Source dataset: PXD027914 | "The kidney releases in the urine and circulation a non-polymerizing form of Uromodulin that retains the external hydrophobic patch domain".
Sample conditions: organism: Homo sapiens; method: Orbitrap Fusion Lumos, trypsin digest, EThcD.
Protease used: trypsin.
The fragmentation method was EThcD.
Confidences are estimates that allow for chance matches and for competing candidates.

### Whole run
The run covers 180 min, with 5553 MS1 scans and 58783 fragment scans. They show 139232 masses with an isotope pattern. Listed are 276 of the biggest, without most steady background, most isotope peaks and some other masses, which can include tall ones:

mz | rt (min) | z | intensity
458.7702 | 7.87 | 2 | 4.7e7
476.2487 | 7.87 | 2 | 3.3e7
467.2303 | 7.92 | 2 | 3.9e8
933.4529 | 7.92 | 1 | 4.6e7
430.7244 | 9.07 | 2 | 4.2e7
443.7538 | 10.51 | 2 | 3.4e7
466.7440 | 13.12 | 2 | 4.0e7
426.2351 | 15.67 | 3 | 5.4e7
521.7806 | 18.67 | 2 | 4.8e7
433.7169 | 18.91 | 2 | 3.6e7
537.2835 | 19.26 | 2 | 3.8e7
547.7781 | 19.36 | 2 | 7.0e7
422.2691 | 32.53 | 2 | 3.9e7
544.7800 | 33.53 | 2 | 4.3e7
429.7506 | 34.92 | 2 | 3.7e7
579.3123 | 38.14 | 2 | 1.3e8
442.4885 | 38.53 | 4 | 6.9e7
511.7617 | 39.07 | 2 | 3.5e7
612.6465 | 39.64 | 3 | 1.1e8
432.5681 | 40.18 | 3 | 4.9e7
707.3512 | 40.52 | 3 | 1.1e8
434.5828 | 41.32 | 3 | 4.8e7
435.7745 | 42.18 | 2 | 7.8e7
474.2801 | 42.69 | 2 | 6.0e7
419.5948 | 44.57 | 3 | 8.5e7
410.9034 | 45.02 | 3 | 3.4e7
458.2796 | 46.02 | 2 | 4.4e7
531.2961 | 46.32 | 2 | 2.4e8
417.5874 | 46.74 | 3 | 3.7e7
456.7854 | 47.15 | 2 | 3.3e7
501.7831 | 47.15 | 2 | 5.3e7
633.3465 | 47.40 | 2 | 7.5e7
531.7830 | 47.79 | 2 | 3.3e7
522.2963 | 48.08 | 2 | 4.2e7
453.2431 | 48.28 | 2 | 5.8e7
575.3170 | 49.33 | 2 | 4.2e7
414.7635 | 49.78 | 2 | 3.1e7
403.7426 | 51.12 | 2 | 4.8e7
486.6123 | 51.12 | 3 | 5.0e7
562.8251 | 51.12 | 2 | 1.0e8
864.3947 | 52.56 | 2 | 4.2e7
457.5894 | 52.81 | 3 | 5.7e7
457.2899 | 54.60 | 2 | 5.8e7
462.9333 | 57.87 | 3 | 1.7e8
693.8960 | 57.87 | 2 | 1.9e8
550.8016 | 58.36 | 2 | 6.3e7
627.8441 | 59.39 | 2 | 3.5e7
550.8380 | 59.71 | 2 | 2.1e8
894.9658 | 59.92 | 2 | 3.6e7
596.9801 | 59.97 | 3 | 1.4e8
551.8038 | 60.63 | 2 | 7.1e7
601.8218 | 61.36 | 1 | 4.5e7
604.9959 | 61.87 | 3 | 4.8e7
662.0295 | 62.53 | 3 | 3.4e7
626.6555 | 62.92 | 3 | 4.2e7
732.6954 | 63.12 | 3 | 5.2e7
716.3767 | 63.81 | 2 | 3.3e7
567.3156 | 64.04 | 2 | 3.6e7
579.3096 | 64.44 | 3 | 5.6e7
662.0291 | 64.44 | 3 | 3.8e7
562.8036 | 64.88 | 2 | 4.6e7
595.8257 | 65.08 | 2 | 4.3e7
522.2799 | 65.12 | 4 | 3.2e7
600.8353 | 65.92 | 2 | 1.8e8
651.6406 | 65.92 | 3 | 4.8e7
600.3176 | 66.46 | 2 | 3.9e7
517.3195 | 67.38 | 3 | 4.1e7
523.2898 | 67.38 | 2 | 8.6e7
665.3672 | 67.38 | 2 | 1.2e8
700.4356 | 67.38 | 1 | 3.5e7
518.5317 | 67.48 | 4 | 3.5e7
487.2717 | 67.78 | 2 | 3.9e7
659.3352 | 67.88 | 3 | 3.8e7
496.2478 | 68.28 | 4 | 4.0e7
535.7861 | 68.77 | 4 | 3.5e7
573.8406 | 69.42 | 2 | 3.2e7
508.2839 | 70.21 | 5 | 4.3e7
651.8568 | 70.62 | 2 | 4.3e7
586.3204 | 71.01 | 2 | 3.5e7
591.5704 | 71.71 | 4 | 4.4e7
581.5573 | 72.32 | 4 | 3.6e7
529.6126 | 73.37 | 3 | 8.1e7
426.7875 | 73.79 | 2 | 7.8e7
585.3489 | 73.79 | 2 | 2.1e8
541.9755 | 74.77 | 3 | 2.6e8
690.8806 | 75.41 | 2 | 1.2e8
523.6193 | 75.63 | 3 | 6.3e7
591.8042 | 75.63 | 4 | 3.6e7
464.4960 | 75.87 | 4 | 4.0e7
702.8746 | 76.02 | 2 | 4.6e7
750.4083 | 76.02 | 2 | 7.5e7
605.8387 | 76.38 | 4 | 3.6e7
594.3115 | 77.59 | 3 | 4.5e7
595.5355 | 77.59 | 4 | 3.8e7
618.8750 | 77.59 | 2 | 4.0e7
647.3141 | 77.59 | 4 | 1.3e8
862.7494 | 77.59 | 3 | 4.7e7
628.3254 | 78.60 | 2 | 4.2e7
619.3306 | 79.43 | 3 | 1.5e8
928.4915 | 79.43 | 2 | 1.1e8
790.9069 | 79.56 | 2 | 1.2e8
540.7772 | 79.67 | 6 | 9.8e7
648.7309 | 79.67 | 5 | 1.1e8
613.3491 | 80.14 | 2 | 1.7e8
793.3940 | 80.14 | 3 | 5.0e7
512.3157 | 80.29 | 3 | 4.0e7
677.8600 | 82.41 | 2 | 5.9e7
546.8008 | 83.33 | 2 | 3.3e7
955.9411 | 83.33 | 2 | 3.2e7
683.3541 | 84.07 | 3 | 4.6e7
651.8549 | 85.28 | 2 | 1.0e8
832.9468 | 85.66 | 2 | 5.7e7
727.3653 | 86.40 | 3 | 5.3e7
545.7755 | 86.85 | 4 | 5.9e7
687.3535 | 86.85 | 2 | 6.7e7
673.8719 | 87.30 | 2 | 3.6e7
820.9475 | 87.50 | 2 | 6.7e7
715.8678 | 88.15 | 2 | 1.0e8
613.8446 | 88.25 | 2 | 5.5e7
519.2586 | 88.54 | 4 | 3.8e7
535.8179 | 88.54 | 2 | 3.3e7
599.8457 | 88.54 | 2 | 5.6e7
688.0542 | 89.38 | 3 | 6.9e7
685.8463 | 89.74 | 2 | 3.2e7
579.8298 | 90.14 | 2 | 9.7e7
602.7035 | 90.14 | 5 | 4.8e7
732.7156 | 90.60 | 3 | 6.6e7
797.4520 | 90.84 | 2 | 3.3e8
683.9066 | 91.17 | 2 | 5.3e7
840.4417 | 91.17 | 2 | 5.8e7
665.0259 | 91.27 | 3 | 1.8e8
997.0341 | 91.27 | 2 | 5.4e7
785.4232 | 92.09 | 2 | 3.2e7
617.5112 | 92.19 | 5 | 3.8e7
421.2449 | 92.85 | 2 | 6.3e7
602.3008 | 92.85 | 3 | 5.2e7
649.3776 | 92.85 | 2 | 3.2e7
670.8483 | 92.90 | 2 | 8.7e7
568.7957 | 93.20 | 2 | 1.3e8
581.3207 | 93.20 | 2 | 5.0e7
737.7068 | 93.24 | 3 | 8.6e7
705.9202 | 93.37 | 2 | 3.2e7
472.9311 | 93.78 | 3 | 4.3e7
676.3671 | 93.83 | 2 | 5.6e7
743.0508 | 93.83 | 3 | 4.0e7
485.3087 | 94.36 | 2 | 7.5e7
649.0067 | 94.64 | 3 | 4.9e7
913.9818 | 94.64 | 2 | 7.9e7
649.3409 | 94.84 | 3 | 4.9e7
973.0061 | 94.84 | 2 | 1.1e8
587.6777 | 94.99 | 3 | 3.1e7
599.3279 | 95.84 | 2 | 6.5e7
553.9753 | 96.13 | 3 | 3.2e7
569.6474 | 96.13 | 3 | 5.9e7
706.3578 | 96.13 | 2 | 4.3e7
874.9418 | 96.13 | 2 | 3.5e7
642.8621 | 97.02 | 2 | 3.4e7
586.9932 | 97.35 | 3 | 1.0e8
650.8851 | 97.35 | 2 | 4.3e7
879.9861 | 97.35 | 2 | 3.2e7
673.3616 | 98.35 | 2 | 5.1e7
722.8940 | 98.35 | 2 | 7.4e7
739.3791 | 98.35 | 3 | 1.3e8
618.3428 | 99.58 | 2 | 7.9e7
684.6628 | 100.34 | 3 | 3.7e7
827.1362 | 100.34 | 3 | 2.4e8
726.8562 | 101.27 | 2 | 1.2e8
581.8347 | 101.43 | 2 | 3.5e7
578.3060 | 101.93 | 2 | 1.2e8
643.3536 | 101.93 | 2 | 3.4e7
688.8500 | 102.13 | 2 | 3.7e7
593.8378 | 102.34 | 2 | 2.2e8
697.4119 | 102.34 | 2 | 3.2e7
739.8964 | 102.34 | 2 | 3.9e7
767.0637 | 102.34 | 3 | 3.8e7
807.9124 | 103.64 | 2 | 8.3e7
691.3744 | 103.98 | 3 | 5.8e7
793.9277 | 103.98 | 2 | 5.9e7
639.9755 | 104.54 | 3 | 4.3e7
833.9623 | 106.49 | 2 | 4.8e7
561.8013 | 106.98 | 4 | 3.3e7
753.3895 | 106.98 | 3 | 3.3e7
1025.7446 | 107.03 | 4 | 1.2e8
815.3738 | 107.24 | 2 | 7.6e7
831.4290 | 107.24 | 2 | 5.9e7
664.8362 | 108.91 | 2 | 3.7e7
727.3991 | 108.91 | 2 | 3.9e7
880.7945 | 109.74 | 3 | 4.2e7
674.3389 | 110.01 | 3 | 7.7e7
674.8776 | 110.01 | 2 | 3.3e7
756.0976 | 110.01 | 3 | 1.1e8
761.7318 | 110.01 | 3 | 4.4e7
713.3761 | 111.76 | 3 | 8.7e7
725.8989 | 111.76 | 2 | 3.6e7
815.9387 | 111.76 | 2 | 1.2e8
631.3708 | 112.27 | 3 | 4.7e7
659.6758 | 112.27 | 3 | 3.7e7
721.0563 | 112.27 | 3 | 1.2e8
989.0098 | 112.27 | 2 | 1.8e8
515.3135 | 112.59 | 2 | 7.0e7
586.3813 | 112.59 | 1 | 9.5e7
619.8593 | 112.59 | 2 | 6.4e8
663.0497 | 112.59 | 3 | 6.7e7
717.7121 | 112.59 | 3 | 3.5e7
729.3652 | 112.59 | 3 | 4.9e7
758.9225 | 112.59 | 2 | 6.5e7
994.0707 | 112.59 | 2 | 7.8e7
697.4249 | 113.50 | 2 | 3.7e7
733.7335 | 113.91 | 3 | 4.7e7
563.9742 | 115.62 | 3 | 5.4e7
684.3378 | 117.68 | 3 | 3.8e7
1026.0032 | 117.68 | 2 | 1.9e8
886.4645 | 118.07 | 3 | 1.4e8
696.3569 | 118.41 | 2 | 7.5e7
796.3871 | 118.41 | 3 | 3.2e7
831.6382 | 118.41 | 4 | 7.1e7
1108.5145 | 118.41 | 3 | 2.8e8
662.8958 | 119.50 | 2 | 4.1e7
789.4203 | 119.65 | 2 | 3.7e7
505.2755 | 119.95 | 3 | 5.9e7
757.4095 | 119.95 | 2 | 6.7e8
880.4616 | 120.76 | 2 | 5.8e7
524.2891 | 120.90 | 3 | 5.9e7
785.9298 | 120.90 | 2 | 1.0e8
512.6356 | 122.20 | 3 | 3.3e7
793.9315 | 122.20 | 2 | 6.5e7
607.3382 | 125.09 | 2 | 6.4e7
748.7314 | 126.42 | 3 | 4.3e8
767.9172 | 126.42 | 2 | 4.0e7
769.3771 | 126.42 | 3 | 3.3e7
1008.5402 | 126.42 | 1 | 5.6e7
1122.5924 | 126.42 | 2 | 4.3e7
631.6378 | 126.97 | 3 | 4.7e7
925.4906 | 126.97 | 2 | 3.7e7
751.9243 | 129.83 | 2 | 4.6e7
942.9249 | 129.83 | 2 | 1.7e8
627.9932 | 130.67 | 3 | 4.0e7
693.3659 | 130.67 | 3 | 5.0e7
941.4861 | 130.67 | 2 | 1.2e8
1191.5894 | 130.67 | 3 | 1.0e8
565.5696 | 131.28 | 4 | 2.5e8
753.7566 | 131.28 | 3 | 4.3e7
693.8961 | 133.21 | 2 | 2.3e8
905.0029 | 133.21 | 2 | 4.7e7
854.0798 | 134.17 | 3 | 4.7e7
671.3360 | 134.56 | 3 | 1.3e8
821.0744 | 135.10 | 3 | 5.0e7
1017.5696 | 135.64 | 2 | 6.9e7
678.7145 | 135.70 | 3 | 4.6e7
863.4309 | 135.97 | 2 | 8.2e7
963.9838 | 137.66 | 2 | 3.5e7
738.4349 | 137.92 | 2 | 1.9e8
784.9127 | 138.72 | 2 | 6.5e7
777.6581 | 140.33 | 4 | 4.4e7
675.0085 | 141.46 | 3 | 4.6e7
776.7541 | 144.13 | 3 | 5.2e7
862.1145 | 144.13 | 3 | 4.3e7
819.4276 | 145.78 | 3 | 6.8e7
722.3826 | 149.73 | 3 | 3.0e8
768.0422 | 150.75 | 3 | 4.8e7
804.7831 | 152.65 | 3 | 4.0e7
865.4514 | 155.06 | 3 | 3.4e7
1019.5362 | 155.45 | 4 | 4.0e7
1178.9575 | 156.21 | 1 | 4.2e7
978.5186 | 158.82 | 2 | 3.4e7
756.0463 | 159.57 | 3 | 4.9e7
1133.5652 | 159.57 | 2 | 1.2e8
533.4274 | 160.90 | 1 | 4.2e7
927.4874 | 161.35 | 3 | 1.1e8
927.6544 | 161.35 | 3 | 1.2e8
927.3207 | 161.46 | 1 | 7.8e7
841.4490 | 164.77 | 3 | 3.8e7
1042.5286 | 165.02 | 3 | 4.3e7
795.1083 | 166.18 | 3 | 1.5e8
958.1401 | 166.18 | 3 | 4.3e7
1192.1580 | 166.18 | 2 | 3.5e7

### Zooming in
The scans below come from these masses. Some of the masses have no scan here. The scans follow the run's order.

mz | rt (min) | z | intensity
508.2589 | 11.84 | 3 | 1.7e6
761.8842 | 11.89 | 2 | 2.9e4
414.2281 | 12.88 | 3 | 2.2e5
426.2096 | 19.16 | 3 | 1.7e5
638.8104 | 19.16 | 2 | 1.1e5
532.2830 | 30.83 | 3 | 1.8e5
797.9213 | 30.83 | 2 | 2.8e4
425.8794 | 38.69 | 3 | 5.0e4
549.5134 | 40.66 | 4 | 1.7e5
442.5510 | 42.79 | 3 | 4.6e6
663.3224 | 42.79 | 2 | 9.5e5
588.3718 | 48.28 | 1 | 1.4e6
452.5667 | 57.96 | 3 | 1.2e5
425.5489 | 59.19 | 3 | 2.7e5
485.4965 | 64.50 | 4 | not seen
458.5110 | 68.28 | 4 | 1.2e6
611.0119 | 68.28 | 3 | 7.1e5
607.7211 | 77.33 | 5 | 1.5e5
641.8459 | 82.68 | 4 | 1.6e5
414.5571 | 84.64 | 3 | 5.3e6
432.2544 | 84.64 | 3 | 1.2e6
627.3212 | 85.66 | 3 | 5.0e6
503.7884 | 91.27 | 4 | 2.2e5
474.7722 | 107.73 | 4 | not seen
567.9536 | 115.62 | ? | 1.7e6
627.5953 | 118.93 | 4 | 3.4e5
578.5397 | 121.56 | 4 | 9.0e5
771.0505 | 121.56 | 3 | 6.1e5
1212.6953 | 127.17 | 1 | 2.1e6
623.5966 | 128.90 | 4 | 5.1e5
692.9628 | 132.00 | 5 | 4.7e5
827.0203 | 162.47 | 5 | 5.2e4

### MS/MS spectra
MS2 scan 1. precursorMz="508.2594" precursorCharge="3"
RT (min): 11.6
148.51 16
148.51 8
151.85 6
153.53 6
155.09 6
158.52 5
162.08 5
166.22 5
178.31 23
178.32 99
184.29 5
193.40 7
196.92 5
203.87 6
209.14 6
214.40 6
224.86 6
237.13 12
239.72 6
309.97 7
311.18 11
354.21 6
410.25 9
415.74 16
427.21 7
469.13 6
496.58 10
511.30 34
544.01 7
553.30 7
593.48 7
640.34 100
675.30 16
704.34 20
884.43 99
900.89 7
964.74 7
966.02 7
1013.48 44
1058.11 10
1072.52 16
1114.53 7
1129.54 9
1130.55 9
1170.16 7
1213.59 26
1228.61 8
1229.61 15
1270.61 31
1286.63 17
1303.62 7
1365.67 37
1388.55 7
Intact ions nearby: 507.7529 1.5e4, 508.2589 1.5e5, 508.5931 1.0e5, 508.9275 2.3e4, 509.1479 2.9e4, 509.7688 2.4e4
Fragment assignments:
- y11, 1229.61
- y12, 1286.63
- z5, 553.30
- z8, 884.43
- z9, 1013.48
- z10, 1114.53
- z11, 1213.59
- z12, 1270.61
- z13^2, 704.34
- b2, 237.13
- b8^2, 427.21
- c3, 311.18
- c4, 410.25
- c5, 511.30
- c6, 640.34
- c10, 1072.52
- c11, 1129.54
- c12, 1228.61
- c13, 1365.67
- a2, 209.14
- c11 13C, 1130.55
Ranked matches:
- VHGVTEETTTGVHR - confident

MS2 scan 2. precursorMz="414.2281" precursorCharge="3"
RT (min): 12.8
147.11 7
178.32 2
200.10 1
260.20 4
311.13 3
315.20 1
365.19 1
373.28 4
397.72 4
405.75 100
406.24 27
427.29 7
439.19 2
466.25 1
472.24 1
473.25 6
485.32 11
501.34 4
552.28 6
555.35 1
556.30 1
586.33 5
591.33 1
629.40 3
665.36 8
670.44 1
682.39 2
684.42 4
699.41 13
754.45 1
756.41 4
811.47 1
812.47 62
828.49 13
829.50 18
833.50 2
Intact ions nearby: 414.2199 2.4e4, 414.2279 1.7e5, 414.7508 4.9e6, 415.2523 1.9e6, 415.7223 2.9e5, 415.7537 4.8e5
Fragment assignments:
- y1, 147.11
- b8^2, 466.25
- c6, 670.44
- c7, 833.50
- c9^2, 556.30
Ranked matches:
- RKPASIYDYK - probable

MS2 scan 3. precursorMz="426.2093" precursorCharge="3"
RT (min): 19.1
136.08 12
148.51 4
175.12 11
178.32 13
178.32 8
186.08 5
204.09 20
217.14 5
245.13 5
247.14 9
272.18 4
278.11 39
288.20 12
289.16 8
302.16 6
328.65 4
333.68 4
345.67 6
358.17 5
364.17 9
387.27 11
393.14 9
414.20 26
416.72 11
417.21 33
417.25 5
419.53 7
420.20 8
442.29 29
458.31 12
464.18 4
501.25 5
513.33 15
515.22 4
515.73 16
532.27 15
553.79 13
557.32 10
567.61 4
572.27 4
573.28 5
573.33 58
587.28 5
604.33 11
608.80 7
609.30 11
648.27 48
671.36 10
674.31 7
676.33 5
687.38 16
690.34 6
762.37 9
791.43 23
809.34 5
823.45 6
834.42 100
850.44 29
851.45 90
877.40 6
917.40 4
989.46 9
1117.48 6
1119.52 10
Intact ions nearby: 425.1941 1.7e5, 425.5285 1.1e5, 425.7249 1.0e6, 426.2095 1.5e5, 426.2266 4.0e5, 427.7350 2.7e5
Fragment assignments:
- y1, 175.12
- y3, 417.25
- y4, 532.27
- y5^2, 302.16
- y6, 690.34
- y6^2, 345.67
- z9, 989.46
- z10^2, 573.28
- b5, 587.28
- b6, 674.31
- c2, 289.16
- c7, 762.37
- c8, 877.40
- c10, 1119.52
- b6-H2O^2, 328.65
- b7-H2O^2, 364.17
- p-H2O^3, 420.20
Ranked matches:
- DREVSSADLER - probable
Likely co-fragmented peptide: YNDAVIR, 2+, precursor 425.73. Ions: b2 278.11, y2 288.20, y3 387.27, b3 393.14, y4 458.31, b4 464.18, y5 573.33, b6 676.33, y6 687.38

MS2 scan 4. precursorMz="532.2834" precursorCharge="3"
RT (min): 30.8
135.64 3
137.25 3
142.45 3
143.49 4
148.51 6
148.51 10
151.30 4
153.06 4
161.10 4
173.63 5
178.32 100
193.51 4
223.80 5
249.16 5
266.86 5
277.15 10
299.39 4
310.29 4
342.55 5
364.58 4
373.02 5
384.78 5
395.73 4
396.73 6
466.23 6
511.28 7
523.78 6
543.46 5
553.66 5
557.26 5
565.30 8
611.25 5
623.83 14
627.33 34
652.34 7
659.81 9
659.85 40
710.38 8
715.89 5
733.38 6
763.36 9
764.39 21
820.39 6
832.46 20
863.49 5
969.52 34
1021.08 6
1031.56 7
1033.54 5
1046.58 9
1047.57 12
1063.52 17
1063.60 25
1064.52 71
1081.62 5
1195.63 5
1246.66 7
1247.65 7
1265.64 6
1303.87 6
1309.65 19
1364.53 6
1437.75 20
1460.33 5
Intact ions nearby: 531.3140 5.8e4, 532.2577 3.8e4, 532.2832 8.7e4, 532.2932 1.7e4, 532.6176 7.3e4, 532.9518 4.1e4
Fragment assignments:
- y9, 1047.57
- y12^2, 659.85
- z5, 627.33
- z6, 764.39
- z9, 1031.56
- b2, 277.15
- c4, 466.23
- c5, 565.30
- c8, 832.46
- c9, 969.52
- c12, 1309.65
- c13, 1437.75
- z11+H, 1246.66
- b10-NH3, 1063.52
- a2, 249.16
- z11+H 13C, 1247.65
Ranked matches:
- IYGDVIPGHQPDKR - confident

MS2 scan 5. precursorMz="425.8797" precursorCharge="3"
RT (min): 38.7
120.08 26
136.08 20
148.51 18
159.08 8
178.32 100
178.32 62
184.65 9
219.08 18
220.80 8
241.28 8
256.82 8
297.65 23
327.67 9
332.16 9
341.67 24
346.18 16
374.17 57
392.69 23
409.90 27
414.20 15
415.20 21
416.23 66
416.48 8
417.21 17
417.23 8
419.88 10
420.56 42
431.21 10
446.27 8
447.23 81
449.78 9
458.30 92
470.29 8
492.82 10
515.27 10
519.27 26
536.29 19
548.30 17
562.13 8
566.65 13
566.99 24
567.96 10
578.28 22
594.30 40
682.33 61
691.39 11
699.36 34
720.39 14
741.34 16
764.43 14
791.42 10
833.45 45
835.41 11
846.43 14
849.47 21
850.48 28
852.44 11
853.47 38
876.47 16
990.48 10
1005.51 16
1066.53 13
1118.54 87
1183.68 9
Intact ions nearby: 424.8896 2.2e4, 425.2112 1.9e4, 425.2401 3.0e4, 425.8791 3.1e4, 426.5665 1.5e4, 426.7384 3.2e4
Fragment assignments:
- y4, 447.23
- y5, 594.30
- y5^2, 297.65
- z4, 431.21
- z5, 578.28
- z6, 741.34
- b5, 519.27
- b6, 682.33
- b6^2, 341.67
- b7^2, 415.20
- c5, 536.29
- c6, 699.36
- c7, 846.43
- c9, 990.48
- c10, 1118.54
- z9+H, 1066.53
- p-H2O^3, 419.88
- Imm-F, 120.08
- Imm-Y, 136.08
Ranked matches:
- HGIPNYFGSQR - confident

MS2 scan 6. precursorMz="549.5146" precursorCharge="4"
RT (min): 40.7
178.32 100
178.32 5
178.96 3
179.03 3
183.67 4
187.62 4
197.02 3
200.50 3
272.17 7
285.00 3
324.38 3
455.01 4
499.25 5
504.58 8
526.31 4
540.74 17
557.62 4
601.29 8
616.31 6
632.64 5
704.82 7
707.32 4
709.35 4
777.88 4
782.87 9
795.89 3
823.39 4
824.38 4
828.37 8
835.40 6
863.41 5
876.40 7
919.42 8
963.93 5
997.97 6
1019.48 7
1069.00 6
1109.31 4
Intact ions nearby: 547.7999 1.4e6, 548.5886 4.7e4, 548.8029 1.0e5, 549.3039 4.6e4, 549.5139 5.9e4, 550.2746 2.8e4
Fragment assignments:
- y17^3, 632.64
- z11^2, 616.31
- z12^2, 709.35
- z13^2, 777.88
- z15^2, 863.41
- c13^2, 704.82
- c14^2, 782.87
- c17^2, 919.42
- c19^2, 1019.48
Ranked matches:
- ANNPGGNHWDTLNRGESSLR - confident

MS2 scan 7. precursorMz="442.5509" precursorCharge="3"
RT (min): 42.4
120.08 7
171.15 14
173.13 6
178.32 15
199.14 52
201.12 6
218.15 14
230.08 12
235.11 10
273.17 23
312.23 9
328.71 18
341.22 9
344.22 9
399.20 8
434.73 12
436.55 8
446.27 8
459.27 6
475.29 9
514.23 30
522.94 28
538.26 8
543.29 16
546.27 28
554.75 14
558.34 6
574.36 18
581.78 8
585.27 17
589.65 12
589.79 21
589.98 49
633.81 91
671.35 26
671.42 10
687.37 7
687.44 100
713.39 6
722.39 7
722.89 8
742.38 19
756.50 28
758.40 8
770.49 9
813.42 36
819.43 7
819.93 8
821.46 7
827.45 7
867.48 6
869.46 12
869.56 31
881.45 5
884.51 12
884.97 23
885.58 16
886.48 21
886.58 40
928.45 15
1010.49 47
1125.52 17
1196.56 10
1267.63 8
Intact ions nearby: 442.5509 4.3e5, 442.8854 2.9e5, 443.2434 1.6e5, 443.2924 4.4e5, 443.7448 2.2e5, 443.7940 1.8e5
Fragment assignments:
- y2, 218.15
- y6, 687.37
- y7, 758.40
- y10^2, 546.27
- y11^2, 589.79
- z6, 671.35
- z7, 742.38
- z8, 813.42
- z9, 928.45
- z10^2, 538.26
- z11^2, 581.78
- b2, 235.11
- b10^2, 554.75
- c3, 399.20
- c4, 514.23
- c5, 585.27
- c8, 881.45
- c9, 1010.49
- c10, 1125.52
- c11, 1196.56
- y2-NH3, 201.12
- p-H2O^3, 436.55
- Imm-F, 120.08
Ranked matches:
- FSFDAAKPEDAK - confident
Likely co-fragmented peptide: VVLVAGVTK, 2+, precursor 443.29. Ions: b2 199.14, b3 312.23, y5 475.29, y6 574.36, y7 687.44

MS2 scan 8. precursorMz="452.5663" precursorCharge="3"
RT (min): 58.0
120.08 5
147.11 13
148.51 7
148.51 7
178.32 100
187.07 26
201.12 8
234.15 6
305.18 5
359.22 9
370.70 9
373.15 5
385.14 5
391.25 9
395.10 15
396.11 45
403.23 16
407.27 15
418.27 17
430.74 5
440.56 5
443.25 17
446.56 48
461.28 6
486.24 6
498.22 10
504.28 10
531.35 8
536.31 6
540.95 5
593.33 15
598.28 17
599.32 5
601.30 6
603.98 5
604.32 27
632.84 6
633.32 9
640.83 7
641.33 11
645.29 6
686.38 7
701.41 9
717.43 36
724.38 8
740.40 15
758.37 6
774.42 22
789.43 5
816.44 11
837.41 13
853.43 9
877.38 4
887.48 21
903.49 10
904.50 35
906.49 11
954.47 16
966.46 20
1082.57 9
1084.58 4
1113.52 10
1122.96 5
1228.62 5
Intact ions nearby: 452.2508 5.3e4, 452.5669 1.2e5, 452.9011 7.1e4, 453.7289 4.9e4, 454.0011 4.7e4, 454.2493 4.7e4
Fragment assignments:
- y1, 147.11
- y3, 407.27
- y4, 536.31
- y5, 593.33
- y6, 740.40
- y6^2, 370.70
- z3, 391.25
- z6, 724.38
- z7, 853.43
- z8, 954.47
- z9, 1082.57
- c4, 403.23
- c5, 504.28
- c6, 633.32
- c8, 837.41
- c9, 966.46
- c10, 1113.52
- b6-H2O, 598.28
- p-H2O^3, 446.56
- Imm-F, 120.08
Ranked matches:
- EAGKTEFGEFLK - confident
Likely co-fragmented peptide: ADWILASK, 2+, precursor 452.25. Ions: b2 187.07, y2 234.15, y3 305.18, b3 373.15, y4 418.27, b4 486.24, y5 531.35, b5 599.32, y6 717.43

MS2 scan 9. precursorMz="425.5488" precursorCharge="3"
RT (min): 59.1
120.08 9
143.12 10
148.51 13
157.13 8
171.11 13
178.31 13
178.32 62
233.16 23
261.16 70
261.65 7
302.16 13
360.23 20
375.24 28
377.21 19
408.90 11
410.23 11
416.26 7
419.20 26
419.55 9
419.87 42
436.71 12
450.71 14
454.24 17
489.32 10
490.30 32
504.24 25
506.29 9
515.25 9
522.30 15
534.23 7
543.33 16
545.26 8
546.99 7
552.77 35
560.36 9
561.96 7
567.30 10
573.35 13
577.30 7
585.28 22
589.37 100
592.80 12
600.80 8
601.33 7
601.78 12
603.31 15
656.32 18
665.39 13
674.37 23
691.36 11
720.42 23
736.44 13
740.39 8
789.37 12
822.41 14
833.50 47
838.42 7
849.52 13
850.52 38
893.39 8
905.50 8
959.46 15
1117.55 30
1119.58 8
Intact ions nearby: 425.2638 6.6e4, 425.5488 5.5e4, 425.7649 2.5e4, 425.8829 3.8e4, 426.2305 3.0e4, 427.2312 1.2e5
Fragment assignments:
- y3, 375.24
- y4, 522.30
- y4^2, 261.65
- y7, 838.42
- y9^2, 552.77
- z4, 506.29
- z6, 691.36
- z7, 822.41
- z8, 959.46
- b2, 171.11
- b8^2, 450.71
- c4, 454.24
- c5, 585.28
- c6, 656.32
- c10, 1117.55
- a2, 143.12
- p-H2O^3, 419.55
- p-NH3^3, 419.87
- Imm-F, 120.08
Ranked matches:
- GLEHMANFSIR - confident
Likely co-fragmented peptide: KMLVAMVDDVR, 3+, precursor 426.23. Ions: y4 504.24, b5 543.33, y5 603.31, b6 674.37

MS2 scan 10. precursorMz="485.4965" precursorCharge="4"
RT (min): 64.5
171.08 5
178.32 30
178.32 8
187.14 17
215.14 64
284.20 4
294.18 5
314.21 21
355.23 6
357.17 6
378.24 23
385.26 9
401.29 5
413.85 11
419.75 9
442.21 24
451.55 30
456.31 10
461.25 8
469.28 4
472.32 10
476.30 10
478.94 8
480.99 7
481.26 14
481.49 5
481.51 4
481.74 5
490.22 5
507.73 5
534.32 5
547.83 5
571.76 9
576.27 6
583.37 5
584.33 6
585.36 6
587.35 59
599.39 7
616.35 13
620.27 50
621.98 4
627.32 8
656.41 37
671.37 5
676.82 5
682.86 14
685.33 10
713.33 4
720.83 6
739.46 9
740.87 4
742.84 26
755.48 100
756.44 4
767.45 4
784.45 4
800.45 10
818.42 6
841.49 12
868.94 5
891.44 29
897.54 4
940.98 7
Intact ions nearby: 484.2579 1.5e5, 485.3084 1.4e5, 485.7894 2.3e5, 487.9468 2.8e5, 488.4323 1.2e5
Fragment assignments:
- y3, 401.29
- y4, 472.32
- y5, 587.35
- y5^2, 294.18
- z4, 456.31
- z12^2, 682.86
- z14^2, 818.42
- z15^2, 868.94
- b11^2, 620.27
- b11^3, 413.85
- b12^2, 676.82
- b12^3, 451.55
- c4, 461.25
- c5, 576.27
- c6, 713.33
- c6^2, 357.17
- c9^2, 507.73
- c10^2, 571.76
- c12^2, 685.33
- c13^2, 742.84
- c16^2, 891.44
- p-H2O^4, 480.99
Ranked matches:
- EGTRDHDVSQNIDALLR - confident
Likely co-fragmented peptide: TIVGLTPIR, 2+, precursor 485.31. Ions: b2 215.14, b3 314.21, y3 385.26, b6 585.36, y5 599.39, y6 656.41, y7 755.48

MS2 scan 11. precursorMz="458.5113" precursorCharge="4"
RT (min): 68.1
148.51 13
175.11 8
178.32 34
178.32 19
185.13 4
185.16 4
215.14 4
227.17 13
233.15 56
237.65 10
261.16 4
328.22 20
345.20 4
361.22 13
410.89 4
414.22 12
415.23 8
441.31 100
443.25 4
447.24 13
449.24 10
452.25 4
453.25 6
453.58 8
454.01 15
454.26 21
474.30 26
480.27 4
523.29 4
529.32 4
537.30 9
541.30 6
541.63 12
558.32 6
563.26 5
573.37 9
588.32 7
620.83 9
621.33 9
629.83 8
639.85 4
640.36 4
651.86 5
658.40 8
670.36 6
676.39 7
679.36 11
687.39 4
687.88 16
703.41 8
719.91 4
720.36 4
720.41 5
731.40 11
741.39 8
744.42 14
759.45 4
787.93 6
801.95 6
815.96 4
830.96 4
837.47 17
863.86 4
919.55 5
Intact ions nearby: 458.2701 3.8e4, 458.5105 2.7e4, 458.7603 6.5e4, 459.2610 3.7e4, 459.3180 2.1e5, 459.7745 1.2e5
Fragment assignments:
- y3, 361.22
- y4, 474.30
- y4^2, 237.65
- y5, 573.37
- z3, 345.20
- z6, 658.40
- z7, 759.45
- z12^2, 676.39
- z13^2, 719.91
- z13^3, 480.27
- b11^2, 629.83
- b12^2, 679.36
- b12^3, 453.25
- c6, 731.40
- c9^2, 537.30
- c12^2, 687.88
- c13^2, 744.42
- c14^2, 787.93
- c15^2, 837.47
- b11-H2O^2, 620.83
- b12-H2O^2, 670.36
- p-H2O^4, 454.01
- b12^3 13C, 453.58
- p-H2O^4 13C, 454.26
- b11-H2O^2 13C, 621.33
- z13^2 13C, 720.41
Ranked matches:
- RGYSIHTLQTTVLSVR - confident

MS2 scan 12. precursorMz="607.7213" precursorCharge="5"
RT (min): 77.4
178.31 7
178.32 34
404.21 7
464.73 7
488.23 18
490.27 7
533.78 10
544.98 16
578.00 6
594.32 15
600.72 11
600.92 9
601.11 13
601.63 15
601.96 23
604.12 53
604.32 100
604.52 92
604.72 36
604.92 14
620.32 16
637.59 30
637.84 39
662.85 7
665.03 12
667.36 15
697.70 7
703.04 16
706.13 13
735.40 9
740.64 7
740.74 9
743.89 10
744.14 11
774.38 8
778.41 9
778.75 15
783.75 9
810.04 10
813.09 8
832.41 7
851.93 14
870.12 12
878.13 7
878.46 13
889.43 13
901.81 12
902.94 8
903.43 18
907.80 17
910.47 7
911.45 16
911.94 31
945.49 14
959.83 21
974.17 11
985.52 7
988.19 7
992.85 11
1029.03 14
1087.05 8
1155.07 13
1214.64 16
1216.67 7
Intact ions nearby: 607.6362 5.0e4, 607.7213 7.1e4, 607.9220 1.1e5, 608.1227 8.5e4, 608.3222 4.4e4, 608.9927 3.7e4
Fragment assignments:
- y15^3, 544.98
- y16^3, 578.00
- y18^3, 665.03
- y19^3, 703.04
- y20^3, 740.74
- y21^3, 783.75
- z8^2, 490.27
- z9^2, 533.78
- z12^2, 667.36
- z19^3, 697.70
- z20^3, 735.40
- z21^3, 778.41
- z24^3, 878.13
- z25^3, 901.81
- b5, 488.23
- c4, 404.21
- c9, 945.49
- c22^2, 1155.07
- c23^3, 813.09
- c26^3, 907.80
- c27^3, 959.83
- p-H2O^5, 604.12
- p-NH3^5, 604.32
- p-NH3^5 13C, 604.52
- p-NH3^5 13C2, 604.72
- p-NH3^5 13C3, 604.92
- z21^3 13C, 778.75
- z24^3 13C, 878.46
Ranked matches:
- VDTATPTELNC(+57.02)TVIIGGPLSDHKGINRR - confident

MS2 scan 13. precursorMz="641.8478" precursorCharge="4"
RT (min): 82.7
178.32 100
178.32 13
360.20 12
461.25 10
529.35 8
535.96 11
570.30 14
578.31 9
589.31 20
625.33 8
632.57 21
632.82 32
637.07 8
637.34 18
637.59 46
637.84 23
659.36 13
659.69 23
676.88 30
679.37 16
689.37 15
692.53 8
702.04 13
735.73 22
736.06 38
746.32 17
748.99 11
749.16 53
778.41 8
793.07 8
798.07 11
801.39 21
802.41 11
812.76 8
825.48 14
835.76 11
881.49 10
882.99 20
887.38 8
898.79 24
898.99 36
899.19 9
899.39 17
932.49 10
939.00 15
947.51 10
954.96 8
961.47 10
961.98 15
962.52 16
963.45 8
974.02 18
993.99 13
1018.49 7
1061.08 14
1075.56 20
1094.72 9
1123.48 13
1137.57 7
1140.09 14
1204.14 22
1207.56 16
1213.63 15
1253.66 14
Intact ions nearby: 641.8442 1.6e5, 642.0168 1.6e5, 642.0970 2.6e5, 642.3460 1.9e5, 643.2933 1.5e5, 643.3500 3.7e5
Fragment assignments:
- y4, 360.20
- y5, 461.25
- y6, 589.31
- z8, 801.39
- z12, 1213.63
- z17^2, 881.49
- z20^2, 1075.56
- b16^2, 939.00
- b17^3, 659.36
- b18^3, 702.04
- b19^3, 735.73
- b21^3, 778.41
- c4, 529.35
- c5, 689.37
- c7, 932.49
- c11^2, 676.88
- c14^2, 825.48
- c15^2, 882.99
- c16^2, 947.51
- c18^2, 1061.08
- c22^2, 1204.14
- z8+H, 802.41
- p-H2O^4, 637.34
- p-NH3^4, 637.59
- p-NH3^4 13C, 637.84
- b17^3 13C, 659.69
- b19^3 13C, 736.06
Ranked matches:
- LRELC(+57.02)DKHGILLIADEVQTGAGR - confident

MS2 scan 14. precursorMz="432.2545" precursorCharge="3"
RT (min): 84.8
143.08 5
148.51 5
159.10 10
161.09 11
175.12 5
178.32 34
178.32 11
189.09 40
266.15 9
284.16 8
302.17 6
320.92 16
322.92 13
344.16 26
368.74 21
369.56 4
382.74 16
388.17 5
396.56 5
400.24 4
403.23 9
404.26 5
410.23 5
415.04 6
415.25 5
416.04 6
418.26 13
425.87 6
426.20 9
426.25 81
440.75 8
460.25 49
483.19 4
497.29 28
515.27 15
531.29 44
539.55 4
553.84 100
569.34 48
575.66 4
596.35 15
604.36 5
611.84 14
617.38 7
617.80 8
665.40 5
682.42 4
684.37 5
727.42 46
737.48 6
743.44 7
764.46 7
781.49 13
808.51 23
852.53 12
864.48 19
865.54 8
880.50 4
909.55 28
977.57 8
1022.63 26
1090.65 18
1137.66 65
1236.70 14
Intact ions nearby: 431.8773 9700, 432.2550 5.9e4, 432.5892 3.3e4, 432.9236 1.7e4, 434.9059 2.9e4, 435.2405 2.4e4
Fragment assignments:
- y1, 175.12
- y3, 403.23
- y4, 460.25
- y5, 531.29
- y5^2, 266.15
- y7, 743.44
- y8, 880.50
- y8^2, 440.75
- y9^2, 497.29
- y10^2, 553.84
- y10^3, 369.56
- y11^2, 604.36
- z1, 159.10
- z5, 515.27
- z7, 727.42
- z8, 864.48
- z9, 977.57
- z10, 1090.65
- z11^2, 596.35
- b2, 189.09
- b3, 302.17
- b4, 415.25
- b6, 665.40
- b7, 764.46
- b7^2, 382.74
- b8^2, 418.26
- c5, 569.34
- c6, 682.42
- c7, 781.49
- c8, 852.53
- c9, 909.55
- c10, 1022.63
- c11, 1137.66
- b3-H2O, 284.16
- a2, 161.09
- p-H2O^3, 426.25
Ranked matches:
- STLLHLVAGLDR - confident

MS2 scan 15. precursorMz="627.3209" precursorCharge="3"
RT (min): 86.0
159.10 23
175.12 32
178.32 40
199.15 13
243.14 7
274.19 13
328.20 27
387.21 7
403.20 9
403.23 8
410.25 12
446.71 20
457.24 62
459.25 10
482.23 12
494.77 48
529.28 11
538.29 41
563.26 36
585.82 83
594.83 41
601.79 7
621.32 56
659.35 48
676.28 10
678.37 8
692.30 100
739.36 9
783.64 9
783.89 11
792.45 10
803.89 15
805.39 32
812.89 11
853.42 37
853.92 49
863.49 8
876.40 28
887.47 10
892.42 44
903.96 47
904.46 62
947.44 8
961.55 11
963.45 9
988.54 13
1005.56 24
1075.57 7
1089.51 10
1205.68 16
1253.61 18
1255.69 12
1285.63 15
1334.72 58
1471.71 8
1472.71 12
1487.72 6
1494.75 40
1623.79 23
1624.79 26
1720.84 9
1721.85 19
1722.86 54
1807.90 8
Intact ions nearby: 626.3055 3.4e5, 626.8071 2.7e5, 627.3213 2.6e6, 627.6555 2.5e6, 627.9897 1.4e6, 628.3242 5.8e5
Fragment assignments:
- y1, 175.12
- y2, 274.19
- y3, 403.23
- y4, 563.26
- y5, 692.30
- y6, 805.39
- y6^2, 403.20
- y7, 892.42
- y7^2, 446.71
- y8, 963.45
- y8^2, 482.23
- y11^2, 601.79
- y13, 1487.72
- y14, 1624.79
- y14^2, 812.89
- z1, 159.10
- z3, 387.21
- z5, 676.28
- z7, 876.40
- z8, 947.44
- z10, 1089.51
- z12, 1285.63
- z13, 1471.71
- z16^2, 903.96
- b6, 678.37
- b9^2, 459.25
- b10, 988.54
- b10^2, 494.77
- b11, 1075.57
- b11^2, 538.29
- b12^2, 594.83
- b13^2, 659.35
- b14^2, 739.36
- b15^2, 803.89
- b16^2, 853.42
- c4, 410.25
- c7, 792.45
- c8, 863.49
- c10, 1005.56
- c12, 1205.68
- c13, 1334.72
- c14, 1494.75
- c15, 1623.79
- c16, 1722.86
- y15-NH3^2, 853.92
- z13+H, 1472.71
- z16+H, 1807.90
- b11-H2O^2, 529.28
- b12-H2O^2, 585.82
- c16-H, 1721.85
- p-H2O^3, 621.32
- z16^2 13C, 904.46
Ranked matches:
- GVVHWVPAAASIEC(+57.02)EVR - confident

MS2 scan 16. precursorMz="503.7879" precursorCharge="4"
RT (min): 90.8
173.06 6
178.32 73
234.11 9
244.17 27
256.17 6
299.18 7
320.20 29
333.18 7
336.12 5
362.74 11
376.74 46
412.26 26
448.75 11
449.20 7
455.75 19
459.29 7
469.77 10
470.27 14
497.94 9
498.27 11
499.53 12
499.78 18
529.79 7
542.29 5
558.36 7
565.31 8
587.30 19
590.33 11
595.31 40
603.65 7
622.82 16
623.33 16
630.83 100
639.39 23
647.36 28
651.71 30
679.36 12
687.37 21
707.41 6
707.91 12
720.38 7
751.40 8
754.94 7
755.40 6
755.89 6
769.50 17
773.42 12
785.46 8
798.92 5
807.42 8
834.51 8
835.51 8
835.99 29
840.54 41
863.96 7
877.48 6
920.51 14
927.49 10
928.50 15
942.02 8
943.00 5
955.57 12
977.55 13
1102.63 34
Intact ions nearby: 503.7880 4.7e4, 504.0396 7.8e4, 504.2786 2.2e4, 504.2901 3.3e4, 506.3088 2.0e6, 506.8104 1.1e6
Fragment assignments:
- y2, 244.17
- y10^2, 595.31
- y11^2, 630.83
- y12^2, 687.37
- y13^2, 751.40
- z9^2, 529.79
- z10^2, 587.30
- z11^2, 622.82
- z12^2, 679.36
- z14^2, 807.42
- z15^2, 863.96
- z16^2, 920.51
- b4^2, 256.17
- b5, 639.39
- b5^2, 320.20
- b6^2, 376.74
- b7^2, 412.26
- b8^2, 469.77
- b15^3, 590.33
- c6, 769.50
- c7, 840.54
- c8, 955.57
- c9, 1102.63
- c12^2, 707.41
- c13^2, 785.46
- c14^2, 835.99
- c16^2, 942.02
- y8-NH3^2, 455.75
- p-NH3^4, 499.53
- p-NH3^4 13C, 499.78
- z11^2 13C, 623.33
Ranked matches:
- RLLQQLADFTPLRTDPK - confident

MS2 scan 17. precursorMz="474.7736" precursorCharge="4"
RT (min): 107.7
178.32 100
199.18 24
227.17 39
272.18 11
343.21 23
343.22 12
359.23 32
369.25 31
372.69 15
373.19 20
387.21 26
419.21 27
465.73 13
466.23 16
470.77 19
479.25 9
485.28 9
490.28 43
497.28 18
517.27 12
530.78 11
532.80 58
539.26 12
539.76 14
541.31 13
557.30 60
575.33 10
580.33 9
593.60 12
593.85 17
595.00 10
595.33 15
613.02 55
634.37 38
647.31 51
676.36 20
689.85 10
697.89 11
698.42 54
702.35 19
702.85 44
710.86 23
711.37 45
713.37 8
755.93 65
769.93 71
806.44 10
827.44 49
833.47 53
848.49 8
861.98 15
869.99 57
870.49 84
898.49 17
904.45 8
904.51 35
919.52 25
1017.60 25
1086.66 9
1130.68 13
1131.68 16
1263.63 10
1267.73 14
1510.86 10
Fragment assignments:
- y12^3, 485.28
- y14^3, 557.30
- y15^3, 595.00
- z2, 272.18
- z3, 387.21
- z8^2, 497.28
- z9^2, 532.80
- z13^2, 769.93
- z14^2, 827.44
- b2, 227.17
- c3, 359.23
- c7, 833.47
- c8, 904.51
- c9, 1017.60
- c10, 1130.68
- c11, 1267.73
- c11^2, 634.37
- c12^2, 698.42
- c13, 1510.86
- c13^2, 755.93
- c15^2, 869.99
- c15^3, 580.33
- a2, 199.18
- y15^3 13C, 595.33
- c15^2 13C, 870.49
- c10 13C, 1131.68
Ranked matches:
- LLDTPLYALLHKDDIR - probable

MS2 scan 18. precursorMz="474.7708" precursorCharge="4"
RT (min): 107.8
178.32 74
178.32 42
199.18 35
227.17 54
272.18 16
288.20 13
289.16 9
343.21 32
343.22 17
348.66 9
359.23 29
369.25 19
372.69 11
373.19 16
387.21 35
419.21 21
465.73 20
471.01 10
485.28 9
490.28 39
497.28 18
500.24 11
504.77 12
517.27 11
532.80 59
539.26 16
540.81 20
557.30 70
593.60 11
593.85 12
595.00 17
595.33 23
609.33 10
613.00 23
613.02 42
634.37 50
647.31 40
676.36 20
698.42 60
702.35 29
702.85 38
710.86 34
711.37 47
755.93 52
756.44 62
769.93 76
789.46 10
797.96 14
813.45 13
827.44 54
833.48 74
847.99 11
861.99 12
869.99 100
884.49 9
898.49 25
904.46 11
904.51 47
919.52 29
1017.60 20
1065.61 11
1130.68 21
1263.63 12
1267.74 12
The same precursor as scan 17 and at about the same time. The peaks in common include scan 17's y14^3, y15^3, z2, z3, z8^2, z9^2, z13^2 and z14^2.
Fragment assignments:
- y2, 288.20
- y9^2, 540.81
- y12^3, 485.28
- y14^3, 557.30
- y15^3, 595.00
- z2, 272.18
- z3, 387.21
- z8^2, 497.28
- z9^2, 532.80
- z13^2, 769.93
- z14^2, 827.44
- b2, 227.17
- c3, 359.23
- c7, 833.48
- c8, 904.51
- c9, 1017.60
- c10, 1130.68
- c11, 1267.74
- c11^2, 634.37
- c12^2, 698.42
- c13^2, 755.93
- c14^2, 813.45
- c15^2, 869.99
- y4-H2O, 500.24
- z9+H, 1065.61
- a2, 199.18
- y15^3 13C, 595.33
- c13^2 13C, 756.44
Ranked matches:
- LLDTPLYALLHKDDIR - confident

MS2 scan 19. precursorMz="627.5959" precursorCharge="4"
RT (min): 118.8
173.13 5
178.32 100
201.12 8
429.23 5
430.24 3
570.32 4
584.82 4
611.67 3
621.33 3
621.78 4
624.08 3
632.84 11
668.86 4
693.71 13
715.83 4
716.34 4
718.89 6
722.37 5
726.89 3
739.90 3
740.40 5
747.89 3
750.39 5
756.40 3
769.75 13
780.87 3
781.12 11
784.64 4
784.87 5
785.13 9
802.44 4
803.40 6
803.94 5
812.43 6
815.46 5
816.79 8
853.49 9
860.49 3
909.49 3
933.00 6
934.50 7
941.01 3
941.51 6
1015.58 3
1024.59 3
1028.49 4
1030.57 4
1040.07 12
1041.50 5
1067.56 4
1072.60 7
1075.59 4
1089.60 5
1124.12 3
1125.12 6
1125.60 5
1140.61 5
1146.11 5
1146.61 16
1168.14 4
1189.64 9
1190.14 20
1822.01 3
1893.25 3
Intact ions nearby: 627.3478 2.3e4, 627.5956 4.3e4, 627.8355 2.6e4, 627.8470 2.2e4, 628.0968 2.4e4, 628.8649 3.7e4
Fragment assignments:
- y13^2, 726.89
- y19^2, 1040.07
- y19^3, 693.71
- y21^3, 769.75
- z4, 430.24
- z7, 803.40
- z9, 1030.57
- z11^2, 632.84
- z13^2, 718.89
- z15^2, 803.94
- z21^2, 1146.11
- b2, 201.12
- b4, 429.23
- c9, 1015.58
- c10, 1072.60
- c14^2, 739.90
- c16^2, 853.49
- c20^2, 1075.59
- c21^2, 1125.12
- c22^2, 1189.64
- a2, 173.13
- c14^2 13C, 740.40
- c22^2 13C, 1190.14
Ranked matches:
- SLDIPM(+15.99)VILGTAHPVKFPEAVEK - likely
- SLDLPM(+15.99)VILGTAHPVKFPEAVEK - unlikely

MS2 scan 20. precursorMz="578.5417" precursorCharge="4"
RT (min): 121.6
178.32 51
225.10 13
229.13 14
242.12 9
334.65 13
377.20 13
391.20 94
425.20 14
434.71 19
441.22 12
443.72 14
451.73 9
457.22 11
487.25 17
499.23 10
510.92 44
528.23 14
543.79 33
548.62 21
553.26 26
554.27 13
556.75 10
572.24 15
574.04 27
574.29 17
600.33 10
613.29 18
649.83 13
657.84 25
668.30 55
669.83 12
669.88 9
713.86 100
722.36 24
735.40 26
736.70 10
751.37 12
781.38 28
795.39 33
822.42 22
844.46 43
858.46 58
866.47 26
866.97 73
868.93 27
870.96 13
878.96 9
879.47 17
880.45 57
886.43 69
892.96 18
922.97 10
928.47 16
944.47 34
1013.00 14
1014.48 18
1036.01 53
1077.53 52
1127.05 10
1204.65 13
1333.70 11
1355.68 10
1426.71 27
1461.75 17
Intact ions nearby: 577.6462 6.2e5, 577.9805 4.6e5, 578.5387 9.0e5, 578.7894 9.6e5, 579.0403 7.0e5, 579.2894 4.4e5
Fragment assignments:
- y3, 441.22
- y7^2, 451.73
- y8^2, 487.25
- y9^2, 543.79
- y10^2, 600.33
- y11^2, 657.84
- y12^2, 722.36
- y13^3, 510.92
- y14^2, 822.42
- y14^3, 548.62
- y15^2, 878.96
- z3, 425.20
- z4, 553.26
- z7, 886.43
- z7^2, 443.72
- z11^2, 649.83
- z15^2, 870.96
- z16^2, 928.47
- z18^2, 1036.01
- z19^3, 736.70
- b2, 225.10
- b6, 668.30
- b6^2, 334.65
- b7, 781.38
- b7^2, 391.20
- b8^2, 434.71
- b9^2, 499.23
- b10^2, 556.75
- b11^2, 613.29
- b12^2, 669.83
- c2, 242.12
- c4, 457.22
- c5, 572.24
- c9, 1014.48
- c12, 1355.68
- c13, 1426.71
- c13^2, 713.86
- c14^2, 795.39
- c16^2, 880.45
- c17^2, 944.47
- c18^2, 1013.00
- c19^2, 1077.53
- p-H2O^4, 574.04
- p-NH3^4, 574.29
- y15^2 13C, 879.47
Ranked matches:
- SHQSDLISEDILAYLGQHER - confident

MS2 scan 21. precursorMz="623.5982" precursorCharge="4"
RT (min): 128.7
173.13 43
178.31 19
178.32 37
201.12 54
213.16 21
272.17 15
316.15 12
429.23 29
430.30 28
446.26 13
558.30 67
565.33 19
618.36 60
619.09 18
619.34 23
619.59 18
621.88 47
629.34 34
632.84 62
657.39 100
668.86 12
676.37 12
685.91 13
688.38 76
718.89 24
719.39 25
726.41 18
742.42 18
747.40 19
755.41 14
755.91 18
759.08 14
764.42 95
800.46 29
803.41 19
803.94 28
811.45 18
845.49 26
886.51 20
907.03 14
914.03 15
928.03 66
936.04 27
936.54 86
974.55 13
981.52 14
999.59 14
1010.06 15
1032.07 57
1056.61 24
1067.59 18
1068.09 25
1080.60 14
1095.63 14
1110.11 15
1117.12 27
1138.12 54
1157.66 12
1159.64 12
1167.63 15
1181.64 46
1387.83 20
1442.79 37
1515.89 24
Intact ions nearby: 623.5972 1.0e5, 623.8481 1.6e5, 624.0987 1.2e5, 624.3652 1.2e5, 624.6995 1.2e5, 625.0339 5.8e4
Fragment assignments:
- y4, 446.26
- y12^2, 676.37
- y14^2, 755.41
- y19^2, 1032.07
- y19^3, 688.38
- y21^3, 764.42
- z7, 803.41
- z11^2, 632.84
- z13^2, 718.89
- z14^2, 747.40
- z15^2, 803.94
- z20^2, 1080.60
- z21^2, 1138.12
- z21^3, 759.08
- b2, 201.12
- b3, 316.15
- b4, 429.23
- c8, 886.51
- c9, 999.59
- c10, 1056.61
- c11, 1157.66
- c16^2, 845.49
- c20^2, 1067.59
- c21^2, 1117.12
- c22^2, 1181.64
- y18-H2O^2, 974.55
- a2, 173.13
- p-NH3^4, 619.34
- internal VI, 213.16
- p-NH3^4 13C, 619.59
- z13^2 13C, 719.39
- y14^2 13C, 755.91
- c20^2 13C, 1068.09
Ranked matches:
- SLDIPMVILGTAHPVKFPEAVEK - likely
- SLDLPMVILGTAHPVKFPEAVEK - unlikely

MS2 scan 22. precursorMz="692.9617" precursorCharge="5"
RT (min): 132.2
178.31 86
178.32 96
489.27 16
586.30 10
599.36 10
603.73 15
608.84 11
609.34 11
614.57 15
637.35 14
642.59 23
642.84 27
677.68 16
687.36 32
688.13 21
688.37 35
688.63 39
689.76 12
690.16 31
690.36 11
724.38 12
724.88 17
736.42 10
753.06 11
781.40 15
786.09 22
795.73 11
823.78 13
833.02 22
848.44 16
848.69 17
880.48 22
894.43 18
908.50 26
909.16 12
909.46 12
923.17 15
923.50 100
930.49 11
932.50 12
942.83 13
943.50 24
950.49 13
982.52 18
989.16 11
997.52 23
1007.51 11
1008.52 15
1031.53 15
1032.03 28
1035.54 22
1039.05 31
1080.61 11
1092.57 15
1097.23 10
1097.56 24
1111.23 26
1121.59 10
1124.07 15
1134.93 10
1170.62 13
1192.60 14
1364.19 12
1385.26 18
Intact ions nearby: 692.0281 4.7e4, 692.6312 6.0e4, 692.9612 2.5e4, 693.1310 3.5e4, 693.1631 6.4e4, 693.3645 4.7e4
Fragment assignments:
- y5, 489.27
- y8, 894.43
- y9, 1007.51
- z25^3, 909.46
- c5, 599.36
- c6, 736.42
- c10^2, 608.84
- c11^2, 637.35
- c13^2, 724.38
- c25^3, 942.83
- c30^3, 1111.23
- b16-H2O^2, 848.44
- c10^2 13C, 609.34
- c13^2 13C, 724.88
Ranked matches:
- RIPNTHLVMHGSSSVPQEWLAIINQYGGDIK - probable

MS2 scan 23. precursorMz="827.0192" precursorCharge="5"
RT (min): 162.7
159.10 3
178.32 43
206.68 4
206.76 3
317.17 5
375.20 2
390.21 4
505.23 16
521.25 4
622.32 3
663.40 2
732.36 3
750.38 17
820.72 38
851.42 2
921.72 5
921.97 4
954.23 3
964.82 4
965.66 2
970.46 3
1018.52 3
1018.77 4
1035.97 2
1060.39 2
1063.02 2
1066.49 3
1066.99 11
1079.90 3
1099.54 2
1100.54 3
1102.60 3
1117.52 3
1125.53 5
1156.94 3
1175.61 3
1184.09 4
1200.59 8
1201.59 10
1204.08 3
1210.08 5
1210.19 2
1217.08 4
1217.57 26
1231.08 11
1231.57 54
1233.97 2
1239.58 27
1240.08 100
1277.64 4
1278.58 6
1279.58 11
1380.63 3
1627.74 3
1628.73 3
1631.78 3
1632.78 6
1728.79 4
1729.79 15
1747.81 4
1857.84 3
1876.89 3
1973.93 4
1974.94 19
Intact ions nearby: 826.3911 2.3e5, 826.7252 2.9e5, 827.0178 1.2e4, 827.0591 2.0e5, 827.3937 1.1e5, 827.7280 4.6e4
Fragment assignments: no assignments
Ranked matches: not identified

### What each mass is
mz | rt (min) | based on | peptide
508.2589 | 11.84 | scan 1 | VHGVTEETTTGVHR
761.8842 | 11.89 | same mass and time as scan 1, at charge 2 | VHGVTEETTTGVHR
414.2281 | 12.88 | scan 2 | RKPASIYDYK
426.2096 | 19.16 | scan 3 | DREVSSADLER
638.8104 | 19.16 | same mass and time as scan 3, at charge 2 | DREVSSADLER
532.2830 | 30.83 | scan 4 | IYGDVIPGHQPDKR
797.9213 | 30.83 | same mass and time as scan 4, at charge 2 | IYGDVIPGHQPDKR
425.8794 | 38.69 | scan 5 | HGIPNYFGSQR
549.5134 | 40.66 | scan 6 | ANNPGGNHWDTLNRGESSLR
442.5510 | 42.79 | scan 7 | FSFDAAKPEDAK
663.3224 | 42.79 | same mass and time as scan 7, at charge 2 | FSFDAAKPEDAK
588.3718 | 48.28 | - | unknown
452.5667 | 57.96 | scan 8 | EAGKTEFGEFLK
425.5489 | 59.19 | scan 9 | GLEHMANFSIR
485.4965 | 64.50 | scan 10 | EGTRDHDVSQNIDALLR
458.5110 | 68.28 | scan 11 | RGYSIHTLQTTVLSVR
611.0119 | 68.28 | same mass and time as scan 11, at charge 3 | RGYSIHTLQTTVLSVR
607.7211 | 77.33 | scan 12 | VDTATPTELNC(+57.02)TVIIGGPLSDHKGINRR
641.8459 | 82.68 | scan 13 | LRELC(+57.02)DKHGILLIADEVQTGAGR
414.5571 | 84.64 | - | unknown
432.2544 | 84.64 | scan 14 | STLLHLVAGLDR
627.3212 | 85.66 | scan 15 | GVVHWVPAAASIEC(+57.02)EVR
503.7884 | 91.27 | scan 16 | RLLQQLADFTPLRTDPK
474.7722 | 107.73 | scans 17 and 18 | LLDTPLYALLHKDDIR
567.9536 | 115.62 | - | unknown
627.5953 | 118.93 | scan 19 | SLDIPM(+15.99)VILGTAHPVKFPEAVEK (I or L uncertain)
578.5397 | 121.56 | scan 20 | SHQSDLISEDILAYLGQHER
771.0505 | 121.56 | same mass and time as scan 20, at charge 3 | SHQSDLISEDILAYLGQHER
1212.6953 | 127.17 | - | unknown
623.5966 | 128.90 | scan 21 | SLDIPMVILGTAHPVKFPEAVEK (I or L uncertain)
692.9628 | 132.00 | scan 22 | RIPNTHLVMHGSSSVPQEWLAIINQYGGDIK
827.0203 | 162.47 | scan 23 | unknown